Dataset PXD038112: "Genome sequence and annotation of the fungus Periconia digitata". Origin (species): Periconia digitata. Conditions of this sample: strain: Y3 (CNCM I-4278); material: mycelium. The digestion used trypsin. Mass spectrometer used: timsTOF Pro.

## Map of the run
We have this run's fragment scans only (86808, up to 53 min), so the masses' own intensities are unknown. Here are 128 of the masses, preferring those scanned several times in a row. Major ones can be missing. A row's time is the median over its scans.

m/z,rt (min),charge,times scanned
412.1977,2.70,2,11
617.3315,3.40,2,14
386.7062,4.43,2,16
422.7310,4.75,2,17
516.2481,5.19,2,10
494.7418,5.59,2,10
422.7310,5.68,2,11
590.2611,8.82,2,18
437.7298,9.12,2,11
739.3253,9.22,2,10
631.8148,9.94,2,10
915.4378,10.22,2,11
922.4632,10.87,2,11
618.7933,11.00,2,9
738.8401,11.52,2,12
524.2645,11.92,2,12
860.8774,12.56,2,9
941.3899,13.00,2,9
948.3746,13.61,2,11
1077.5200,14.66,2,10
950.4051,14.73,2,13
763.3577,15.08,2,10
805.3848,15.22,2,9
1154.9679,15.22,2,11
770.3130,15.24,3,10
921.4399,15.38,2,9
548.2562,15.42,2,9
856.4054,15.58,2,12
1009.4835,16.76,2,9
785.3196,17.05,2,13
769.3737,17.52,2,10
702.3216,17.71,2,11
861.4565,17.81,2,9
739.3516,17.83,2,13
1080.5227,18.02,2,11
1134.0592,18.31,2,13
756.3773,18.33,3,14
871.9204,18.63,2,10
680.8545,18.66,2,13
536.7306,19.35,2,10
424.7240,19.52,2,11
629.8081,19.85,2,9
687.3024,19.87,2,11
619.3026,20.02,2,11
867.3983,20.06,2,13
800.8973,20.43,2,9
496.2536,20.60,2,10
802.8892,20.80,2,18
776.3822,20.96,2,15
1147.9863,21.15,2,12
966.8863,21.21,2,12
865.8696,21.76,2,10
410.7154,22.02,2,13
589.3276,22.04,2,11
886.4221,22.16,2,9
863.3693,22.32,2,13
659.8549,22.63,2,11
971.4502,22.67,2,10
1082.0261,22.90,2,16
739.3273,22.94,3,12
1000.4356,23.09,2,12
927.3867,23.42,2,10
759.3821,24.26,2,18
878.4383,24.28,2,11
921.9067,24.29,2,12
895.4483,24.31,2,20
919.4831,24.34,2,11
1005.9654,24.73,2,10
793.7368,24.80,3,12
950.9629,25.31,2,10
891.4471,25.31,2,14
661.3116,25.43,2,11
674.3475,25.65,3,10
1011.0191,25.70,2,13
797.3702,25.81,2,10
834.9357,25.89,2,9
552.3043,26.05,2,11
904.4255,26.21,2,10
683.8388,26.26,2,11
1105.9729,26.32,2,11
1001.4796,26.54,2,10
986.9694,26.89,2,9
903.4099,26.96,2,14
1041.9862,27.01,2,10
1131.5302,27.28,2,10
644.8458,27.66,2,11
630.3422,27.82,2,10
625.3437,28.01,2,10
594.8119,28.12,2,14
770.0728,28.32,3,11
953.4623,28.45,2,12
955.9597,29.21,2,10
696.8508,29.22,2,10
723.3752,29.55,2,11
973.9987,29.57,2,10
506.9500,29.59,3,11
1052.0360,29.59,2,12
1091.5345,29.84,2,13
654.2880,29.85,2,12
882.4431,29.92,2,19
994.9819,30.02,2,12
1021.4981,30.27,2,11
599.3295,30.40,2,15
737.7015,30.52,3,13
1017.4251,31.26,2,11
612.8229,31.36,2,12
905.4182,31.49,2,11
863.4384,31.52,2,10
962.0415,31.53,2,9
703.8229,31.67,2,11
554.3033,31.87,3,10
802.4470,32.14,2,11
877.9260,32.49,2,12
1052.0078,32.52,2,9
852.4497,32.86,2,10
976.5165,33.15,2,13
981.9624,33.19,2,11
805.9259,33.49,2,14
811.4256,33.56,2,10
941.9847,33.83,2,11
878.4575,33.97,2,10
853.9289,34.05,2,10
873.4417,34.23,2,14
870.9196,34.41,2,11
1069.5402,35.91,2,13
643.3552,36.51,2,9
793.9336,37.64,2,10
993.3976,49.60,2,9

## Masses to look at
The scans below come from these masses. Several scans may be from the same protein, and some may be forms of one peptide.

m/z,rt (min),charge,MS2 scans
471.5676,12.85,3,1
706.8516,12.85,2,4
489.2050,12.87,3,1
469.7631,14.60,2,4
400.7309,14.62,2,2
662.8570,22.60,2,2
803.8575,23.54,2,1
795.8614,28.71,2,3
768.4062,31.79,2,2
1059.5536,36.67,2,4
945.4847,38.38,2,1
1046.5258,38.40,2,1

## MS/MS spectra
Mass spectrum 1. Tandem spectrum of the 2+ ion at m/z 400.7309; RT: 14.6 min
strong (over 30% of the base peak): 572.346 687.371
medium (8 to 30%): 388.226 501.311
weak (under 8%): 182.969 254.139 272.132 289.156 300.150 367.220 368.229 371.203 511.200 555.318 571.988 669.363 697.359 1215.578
Peak labels:
y2+ 289.156
y3+ 388.226
y4+ 501.311
y5+ 572.346
y6+ 687.371
b3+ 300.150
y2-NH3+ 272.132
y3-NH3+ 371.203
y5-NH3+ 555.318
y6-H2O+ 669.363
Plausible peptides:
1. LDALVNR | 99%

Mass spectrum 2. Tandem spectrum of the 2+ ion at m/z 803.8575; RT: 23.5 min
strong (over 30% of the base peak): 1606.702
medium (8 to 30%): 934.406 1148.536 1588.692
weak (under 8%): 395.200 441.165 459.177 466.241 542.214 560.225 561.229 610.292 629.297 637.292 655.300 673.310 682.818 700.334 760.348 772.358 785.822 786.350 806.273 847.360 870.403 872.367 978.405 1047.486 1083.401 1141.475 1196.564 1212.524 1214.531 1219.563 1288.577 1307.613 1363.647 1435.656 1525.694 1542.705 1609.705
Peak labels:
y3+ 395.200
y4+ 466.241
y5+ 629.297
y6+ 700.334
y7+ 847.360
y8+ 934.406
y9+ 1047.486
y10+ 1148.536
y11+ 1219.563
y11++ 610.292
y13+ 1363.647
b6+ 459.177
b7+ 560.225
b8+ 673.310
b9+ 760.348
b11+ 978.405
b12+ 1141.475
b13+ 1212.524
y8-CH4SO+ 870.403
y12-H2O+ 1288.577
b6-H2O+ 441.165
b7-H2O+ 542.214
b8-H2O+ 655.300
prec+ 1606.702
Plausible peptides:
1. DGAGSATLSM[+15.9949]AYAGYR | 99%

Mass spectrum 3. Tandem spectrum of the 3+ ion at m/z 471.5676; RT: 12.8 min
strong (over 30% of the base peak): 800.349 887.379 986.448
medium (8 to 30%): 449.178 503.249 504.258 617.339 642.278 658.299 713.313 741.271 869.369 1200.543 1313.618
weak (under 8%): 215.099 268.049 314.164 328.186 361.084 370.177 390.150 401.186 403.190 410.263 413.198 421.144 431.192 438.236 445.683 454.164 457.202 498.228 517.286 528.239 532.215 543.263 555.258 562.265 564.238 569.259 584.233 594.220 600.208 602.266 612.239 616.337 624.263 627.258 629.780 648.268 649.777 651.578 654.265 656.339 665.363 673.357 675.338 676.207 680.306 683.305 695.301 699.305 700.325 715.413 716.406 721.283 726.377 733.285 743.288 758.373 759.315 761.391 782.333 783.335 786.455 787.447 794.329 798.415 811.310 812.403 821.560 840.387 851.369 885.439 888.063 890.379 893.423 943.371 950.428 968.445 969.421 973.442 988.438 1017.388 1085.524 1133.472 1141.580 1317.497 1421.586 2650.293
Peak labels:
y4+ 528.239
y5+ 642.278
y6+ 713.313
y7+ 800.349
y8+ 887.379
y9+ 986.448
y10+ 1085.524
y10++ 543.263
y11+ 1200.543
y12+ 1313.618
b3+ 328.186
y5-H2O+ 624.263
y6-H2O+ 695.301
y7-H2O+ 782.333
y8-H2O+ 869.369
y9-H2O+ 968.445
y9-NH3+ 969.421
Plausible peptides:
1. VIDVVSSANDHEK | 99%

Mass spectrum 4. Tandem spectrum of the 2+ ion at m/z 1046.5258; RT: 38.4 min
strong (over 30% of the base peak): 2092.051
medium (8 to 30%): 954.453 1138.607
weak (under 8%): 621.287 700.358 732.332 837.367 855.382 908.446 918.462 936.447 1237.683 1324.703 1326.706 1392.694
Peak labels:
y7+ 700.358
y11+ 1138.607
y12+ 1237.683
y13+ 1324.703
b6+ 621.287
b8+ 855.382
b9+ 954.453
b13+ 1392.694
y17-NH3++ 908.446
b8-H2O+ 837.367
b9-H2O+ 936.447
prec+ 2092.051
Plausible peptides:
1. TTGVDFFSVPVELGPNGVEK | 90%

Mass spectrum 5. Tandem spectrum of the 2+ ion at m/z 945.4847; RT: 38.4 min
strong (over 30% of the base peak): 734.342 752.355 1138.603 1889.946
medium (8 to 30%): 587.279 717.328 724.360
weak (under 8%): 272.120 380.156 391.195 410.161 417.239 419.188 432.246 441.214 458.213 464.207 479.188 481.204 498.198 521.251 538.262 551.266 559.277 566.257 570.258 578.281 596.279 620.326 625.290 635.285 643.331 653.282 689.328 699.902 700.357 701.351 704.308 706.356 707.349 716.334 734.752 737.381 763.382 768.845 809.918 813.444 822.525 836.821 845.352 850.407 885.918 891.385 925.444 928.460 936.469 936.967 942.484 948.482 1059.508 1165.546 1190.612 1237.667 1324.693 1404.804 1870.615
Relative to scan 4, the neutral mass is about 202.08 Da lighter. Shared peaks include scan 4's y7+, y11+, y12+ and y13+. Moved by the same mass: that scan's b9+ to 752.355 (b7+ here), b13+ to 1190.612 (b11+ here).
Peak labels:
y4+ 432.246
y6+ 643.331
y7+ 700.357
y8+ 813.444
y9+ 942.484
y11+ 1138.603
y12+ 1237.667
y13+ 1324.693
y15++ 809.918
b3+ 272.120
b4+ 419.188
b5+ 566.257
b6+ 653.282
b7+ 752.355
b9+ 948.482
b11+ 1190.612
y9-NH3+ 925.444
b6-H2O+ 635.285
b7-H2O+ 734.342
b10-H2O+ 1059.508
a4+ 391.195
a5+ 538.262
a6+ 625.290
a7+ 724.360
prec-H2O++ 936.469
prec-NH3++ 936.967
prec+ 1889.946
Plausible peptides:
1. GVDFFSVPVELGPNGVEK | 99%

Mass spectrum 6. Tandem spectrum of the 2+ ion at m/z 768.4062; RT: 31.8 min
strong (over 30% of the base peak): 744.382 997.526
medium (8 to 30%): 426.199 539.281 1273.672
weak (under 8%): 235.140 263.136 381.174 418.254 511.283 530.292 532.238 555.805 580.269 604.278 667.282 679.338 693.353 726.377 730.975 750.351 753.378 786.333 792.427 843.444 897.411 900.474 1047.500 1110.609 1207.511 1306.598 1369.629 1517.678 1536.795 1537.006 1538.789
Peak labels:
y8+ 744.382
y9+ 843.444
y10+ 900.474
y11+ 997.526
y12+ 1110.609
y12++ 555.805
y13+ 1273.672
b2+ 263.136
b3+ 426.199
b4+ 539.281
b6+ 693.353
b7+ 792.427
y8-H2O+ 726.377
a2+ 235.140
Plausible peptides:
1. YVYLPGVPGGDSIAK | 90%

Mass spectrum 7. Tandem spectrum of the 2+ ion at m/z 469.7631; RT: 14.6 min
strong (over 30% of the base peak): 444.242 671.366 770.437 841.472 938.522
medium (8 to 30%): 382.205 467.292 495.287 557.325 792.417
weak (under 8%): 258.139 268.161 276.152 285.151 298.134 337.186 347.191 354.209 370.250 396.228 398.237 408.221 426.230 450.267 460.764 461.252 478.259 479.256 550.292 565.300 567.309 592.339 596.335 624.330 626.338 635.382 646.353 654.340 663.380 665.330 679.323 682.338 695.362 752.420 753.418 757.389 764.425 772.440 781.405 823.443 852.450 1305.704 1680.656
Peak labels:
y2+ 276.152
y3+ 347.191
y4+ 444.242
y5+ 557.325
y6+ 671.366
y7+ 770.437
y8+ 841.472
b3+ 268.161
b4+ 382.205
b5+ 495.287
b6+ 592.339
b7+ 663.380
b8+ 792.417
y2-H2O+ 258.139
y4-H2O+ 426.230
y6-NH3+ 654.340
y7-H2O+ 752.420
y7-NH3+ 753.418
b5-NH3+ 478.259
b7-NH3+ 646.353
a4+ 354.209
a5+ 467.292
a7+ 635.382
a8+ 764.425
prec-H2O++ 460.764
prec-NH3++ 461.252
prec+ 938.522
internal AVN 285.151
internal AVNI 398.237
Plausible peptides:
1. PAVNIPAEK | 99%

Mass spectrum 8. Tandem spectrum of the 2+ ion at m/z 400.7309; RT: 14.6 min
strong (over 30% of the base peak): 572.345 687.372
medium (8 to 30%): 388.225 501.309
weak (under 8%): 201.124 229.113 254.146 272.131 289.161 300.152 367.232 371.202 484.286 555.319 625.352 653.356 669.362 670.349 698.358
The same precursor as scan 1 and at about the same time. Shared peaks include that scan's b3+, y2+, y3+, y4+, y5+ and y6+.
Peak labels:
y2+ 289.161
y3+ 388.225
y4+ 501.309
y5+ 572.345
y6+ 687.372
b2+ 229.113
b3+ 300.152
y2-NH3+ 272.131
y3-NH3+ 371.202
y4-NH3+ 484.286
y5-NH3+ 555.319
y6-H2O+ 669.362
y6-NH3+ 670.349
a2+ 201.124
Plausible peptides:
1. LDALVNR | 99%

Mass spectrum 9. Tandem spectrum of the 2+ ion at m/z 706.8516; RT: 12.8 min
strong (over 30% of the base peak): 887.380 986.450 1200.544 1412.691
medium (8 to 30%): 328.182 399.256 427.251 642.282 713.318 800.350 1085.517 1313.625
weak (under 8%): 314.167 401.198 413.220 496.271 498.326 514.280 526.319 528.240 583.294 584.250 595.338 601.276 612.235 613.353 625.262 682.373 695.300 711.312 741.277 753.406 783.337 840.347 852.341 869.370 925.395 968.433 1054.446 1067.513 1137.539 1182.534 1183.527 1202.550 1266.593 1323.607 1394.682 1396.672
Same neutral mass as scan 3, in a different charge state and at about the same time. Shared peaks include scan 3's y5+, y6+, y7+, y8+, y9+, y10+, y11+ and y12+.
Peak labels:
y4+ 528.240
y5+ 642.282
y6+ 713.318
y7+ 800.350
y8+ 887.380
y9+ 986.450
y10+ 1085.517
y11+ 1200.544
y12+ 1313.625
b3+ 328.182
b4+ 427.251
b5+ 526.319
b6+ 613.353
b11+ 1137.539
b12+ 1266.593
y5-NH3+ 625.262
y6-H2O+ 695.300
y8-H2O+ 869.370
y9-H2O+ 968.433
y10-H2O+ 1067.513
y11-H2O+ 1182.534
y11-NH3+ 1183.527
b6-H2O+ 595.338
b7-H2O+ 682.373
b8-H2O+ 753.406
a4+ 399.256
a5+ 498.326
prec+ 1412.691
internal DVV 314.167
internal DVVS 401.198
Plausible peptides:
1. VIDVVSSANDHEK | 99%

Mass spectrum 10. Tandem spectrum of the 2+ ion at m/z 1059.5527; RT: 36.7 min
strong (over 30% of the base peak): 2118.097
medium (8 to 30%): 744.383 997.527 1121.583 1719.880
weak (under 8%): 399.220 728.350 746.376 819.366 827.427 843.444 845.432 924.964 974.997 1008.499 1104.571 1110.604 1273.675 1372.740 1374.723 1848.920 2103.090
Against scan 6, the neutral mass is about 582.29 Da heavier. Shared peaks include that scan's y8+, y9+, y11+, y12+ and y13+. Shifted by that mass: that scan's b2+ to 845.432 (b8+ here), b3+ to 1008.499 (b9+ here), b4+ to 1121.583 (b10+ here), b7+ to 1374.723 (b13+ here).
Peak labels:
y8+ 744.383
y9+ 843.444
y11+ 997.527
y12+ 1110.604
y13+ 1273.675
y14+ 1372.740
y17+ 1719.880
y18+ 1848.920
y18++ 924.964
b4+ 399.220
b7+ 746.376
b8+ 845.432
b9+ 1008.499
b10+ 1121.583
b13+ 1374.723
b7-H2O+ 728.350
b8-H2O+ 827.427
prec+ 2118.097
Plausible peptides:
1. GIVEPSYVYLPGVPGGDSIAK | 90%

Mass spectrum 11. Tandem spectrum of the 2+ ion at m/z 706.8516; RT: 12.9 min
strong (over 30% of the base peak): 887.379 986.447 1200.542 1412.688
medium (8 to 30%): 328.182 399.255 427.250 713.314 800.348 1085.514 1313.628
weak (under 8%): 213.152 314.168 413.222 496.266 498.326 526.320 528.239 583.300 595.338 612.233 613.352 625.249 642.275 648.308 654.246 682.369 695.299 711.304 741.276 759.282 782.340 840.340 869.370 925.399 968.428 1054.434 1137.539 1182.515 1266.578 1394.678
Same precursor as scan 9 and at about the same time. Recurring here: scan 9's y5+, y6+, y7+, y8+, y9+, y10+, y11+ and y12+.
Peak labels:
y4+ 528.239
y5+ 642.275
y6+ 713.314
y7+ 800.348
y8+ 887.379
y9+ 986.447
y10+ 1085.514
y11+ 1200.542
y12+ 1313.628
b3+ 328.182
b4+ 427.250
b5+ 526.320
b6+ 613.352
b11+ 1137.539
b12+ 1266.578
y5-NH3+ 625.249
y6-H2O+ 695.299
y7-H2O+ 782.340
y8-H2O+ 869.370
y9-H2O+ 968.428
y11-H2O+ 1182.515
y12-H2O++ 648.308
b6-H2O+ 595.338
b7-H2O+ 682.369
a4+ 399.255
a5+ 498.326
prec+ 1412.688
internal DVV 314.168
Plausible peptides:
1. VIDVVSSANDHEK | 99%

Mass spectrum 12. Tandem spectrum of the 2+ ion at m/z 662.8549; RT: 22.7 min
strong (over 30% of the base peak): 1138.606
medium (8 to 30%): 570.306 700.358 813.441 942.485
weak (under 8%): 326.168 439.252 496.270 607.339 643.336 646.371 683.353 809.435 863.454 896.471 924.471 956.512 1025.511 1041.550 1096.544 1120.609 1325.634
Compared with scan 5, this peptide measures about 565.26 Da lighter. The peaks in common include scan 5's y6+, y7+, y8+, y9+ and y11+.
Peak labels:
y6+ 643.336
y7+ 700.358
y8+ 813.441
y9+ 942.485
y10+ 1041.550
y11+ 1138.606
y9-H2O+ 924.471
b6-H2O+ 607.339
internal PVE 326.168
internal PVEL 439.252
internal PVELG 496.270
Plausible peptides:
1. SVPVELGPNGVEK | 99%

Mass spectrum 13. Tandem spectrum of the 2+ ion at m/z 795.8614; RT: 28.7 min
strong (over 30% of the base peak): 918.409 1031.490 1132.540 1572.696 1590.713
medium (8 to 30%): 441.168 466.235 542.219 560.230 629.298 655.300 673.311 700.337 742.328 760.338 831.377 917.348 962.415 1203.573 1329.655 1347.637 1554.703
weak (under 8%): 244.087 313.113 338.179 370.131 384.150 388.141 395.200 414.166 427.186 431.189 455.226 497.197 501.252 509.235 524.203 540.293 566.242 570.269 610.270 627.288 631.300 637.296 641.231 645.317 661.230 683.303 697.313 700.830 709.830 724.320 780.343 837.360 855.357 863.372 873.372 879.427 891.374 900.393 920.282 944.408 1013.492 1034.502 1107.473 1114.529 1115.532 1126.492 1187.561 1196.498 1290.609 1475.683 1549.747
Relative to scan 2, the neutral mass is about 15.99 Da lighter. The peaks in common include that scan's b7+, b8+, b9+, y3+, y4+, y5+ and y6+. Moved by the same mass: that scan's b11+ to 962.415, y7+ to 831.377, y8+ to 918.409, y9+ to 1031.490, y10+ to 1132.540.
Peak labels:
y2+ 338.179
y3+ 395.200
y4+ 466.235
y5+ 629.298
y6+ 700.337
y7+ 831.377
y8+ 918.409
y9+ 1031.490
y10+ 1132.540
y11+ 1203.573
y12+ 1290.609
y13+ 1347.637
y14++ 709.830
y15+ 1475.683
b3+ 244.087
b5+ 388.141
b7+ 560.230
b8+ 673.311
b9+ 760.338
b10+ 891.374
b11+ 962.415
b13+ 1196.498
y6-NH3+ 683.303
y8-H2O+ 900.393
y9-H2O+ 1013.492
y10-H2O+ 1114.529
y12-NH3++ 637.296
y14-H2O++ 700.830
b5-H2O+ 370.131
b6-H2O+ 441.168
b7-H2O+ 542.219
b8-H2O+ 655.300
b9-H2O+ 742.328
b10-H2O+ 873.372
b11-H2O+ 944.408
b12-H2O+ 1107.473
a8+ 645.317
prec+ 1590.713
y10-H2O+ isotope 1115.532
Plausible peptides:
1. DGAGSATLSMAYAGYR | 99%

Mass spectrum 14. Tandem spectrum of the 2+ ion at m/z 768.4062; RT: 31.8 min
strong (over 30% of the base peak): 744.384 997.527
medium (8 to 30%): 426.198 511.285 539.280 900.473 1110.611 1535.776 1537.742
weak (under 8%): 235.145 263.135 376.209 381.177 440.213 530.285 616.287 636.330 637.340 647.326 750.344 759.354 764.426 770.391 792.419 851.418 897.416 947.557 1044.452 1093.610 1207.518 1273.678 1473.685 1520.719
Same precursor as scan 6 and at about the same time. Recurring here: scan 6's b3+, b4+, b7+, y8+, y10+, y11+, y12+ and y13+.
Peak labels:
y7+ 647.326
y8+ 744.384
y10+ 900.473
y11+ 997.527
y12+ 1110.611
y13+ 1273.678
y13++ 637.340
b2+ 263.135
b3+ 426.198
b4+ 539.280
b5+ 636.330
b7+ 792.419
a2+ 235.145
a4+ 511.285
a7+ 764.426
Plausible peptides:
1. YVYLPGVPGGDSIAK | 90%

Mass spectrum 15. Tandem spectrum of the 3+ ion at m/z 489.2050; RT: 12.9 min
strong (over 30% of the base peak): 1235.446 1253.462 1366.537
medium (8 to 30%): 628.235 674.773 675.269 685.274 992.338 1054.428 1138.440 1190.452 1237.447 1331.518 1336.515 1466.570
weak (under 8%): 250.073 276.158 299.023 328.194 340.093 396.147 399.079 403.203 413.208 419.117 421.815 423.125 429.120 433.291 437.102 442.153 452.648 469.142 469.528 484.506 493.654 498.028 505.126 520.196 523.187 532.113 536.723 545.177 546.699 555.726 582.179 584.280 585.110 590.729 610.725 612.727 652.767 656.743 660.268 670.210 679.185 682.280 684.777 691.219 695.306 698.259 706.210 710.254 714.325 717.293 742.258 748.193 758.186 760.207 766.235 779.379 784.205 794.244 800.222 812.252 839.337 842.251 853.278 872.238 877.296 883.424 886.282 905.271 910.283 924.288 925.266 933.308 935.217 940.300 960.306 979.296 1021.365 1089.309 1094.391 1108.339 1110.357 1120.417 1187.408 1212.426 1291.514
Against scan 9, this peptide measures about 52.90 Da heavier. Moved by the same mass: that scan's b11+ to 1190.452, y6+ to 766.235, y8+ to 940.300, y10+ to 1138.440, y11+ to 1253.462.
Peak labels:
y2+ 276.158
y3+ 413.208
y6+ 766.235
y7+ 853.278
y8+ 940.300
y9++ 520.196
y10+ 1138.440
y11+ 1253.462
y12+ 1366.537
b11+ 1190.452
b12++ 660.268
y9-H2O+ 1021.365
y10-H2O+ 1120.417
y11-H2O+ 1235.446
y12-H2O++ 674.773
y12-NH3++ 675.269
Plausible peptides:
1. VIDVVSSANDHEK, carrying an iron(III) ion in place of three protons (+52.911 Da) at an undetermined site | 90%

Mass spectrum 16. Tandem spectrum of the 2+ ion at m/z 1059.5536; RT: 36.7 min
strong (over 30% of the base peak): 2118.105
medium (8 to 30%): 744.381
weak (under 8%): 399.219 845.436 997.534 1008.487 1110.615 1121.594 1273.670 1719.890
The same precursor as scan 10 and at about the same time. The peaks in common include that scan's b8+, b9+, b10+, y8+, y11+, y12+, y13+ and y17+.
Peak labels:
y8+ 744.381
y11+ 997.534
y12+ 1110.615
y13+ 1273.670
y17+ 1719.890
b4+ 399.219
b8+ 845.436
b9+ 1008.487
b10+ 1121.594
prec+ 2118.105
Plausible peptides:
1. GIVEPSYVYLPGVPGGDSIAK | 90%

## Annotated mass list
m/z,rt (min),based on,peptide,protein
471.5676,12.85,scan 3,VIDVVSSANDHEK,Malate dehydrogenase (A0A9W4XIV3)
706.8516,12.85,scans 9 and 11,VIDVVSSANDHEK,Malate dehydrogenase (A0A9W4XIV3)
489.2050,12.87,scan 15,VIDVVSSANDHEK with an iron(III) ion in place of three protons (+52.911 Da); the site is not settled,Malate dehydrogenase (A0A9W4XIV3)
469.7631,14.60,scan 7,PAVNIPAEK,Malate dehydrogenase (A0A9W4XIV3)
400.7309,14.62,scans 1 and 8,LDALVNR,Malate dehydrogenase (A0A9W4XIV3)
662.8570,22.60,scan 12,SVPVELGPNGVEK,Malate dehydrogenase (A0A9W4XIV3)
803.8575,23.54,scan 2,DGAGSATLSM[+15.9949]AYAGYR,Malate dehydrogenase (A0A9W4XIV3)
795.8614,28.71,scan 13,DGAGSATLSMAYAGYR,Malate dehydrogenase (A0A9W4XIV3)
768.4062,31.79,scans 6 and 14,YVYLPGVPGGDSIAK,Malate dehydrogenase (A0A9W4XIV3)
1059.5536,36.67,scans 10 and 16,GIVEPSYVYLPGVPGGDSIAK,Malate dehydrogenase (A0A9W4XIV3)
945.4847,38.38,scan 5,GVDFFSVPVELGPNGVEK,Malate dehydrogenase (A0A9W4XIV3)
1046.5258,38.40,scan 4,TTGVDFFSVPVELGPNGVEK,Malate dehydrogenase (A0A9W4XIV3)

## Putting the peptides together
- Scans 1, 2, 3, 4, 5, 6, 7, 8, 9, 10, 11, 12, 13, 14, 15 and 16: 9 peptides of Malate dehydrogenase (PDIGIT_LOCUS6296, A0A9W4XIV3). These scans cover residues 193-208, 221-236 and 250-303 of its 330 residues.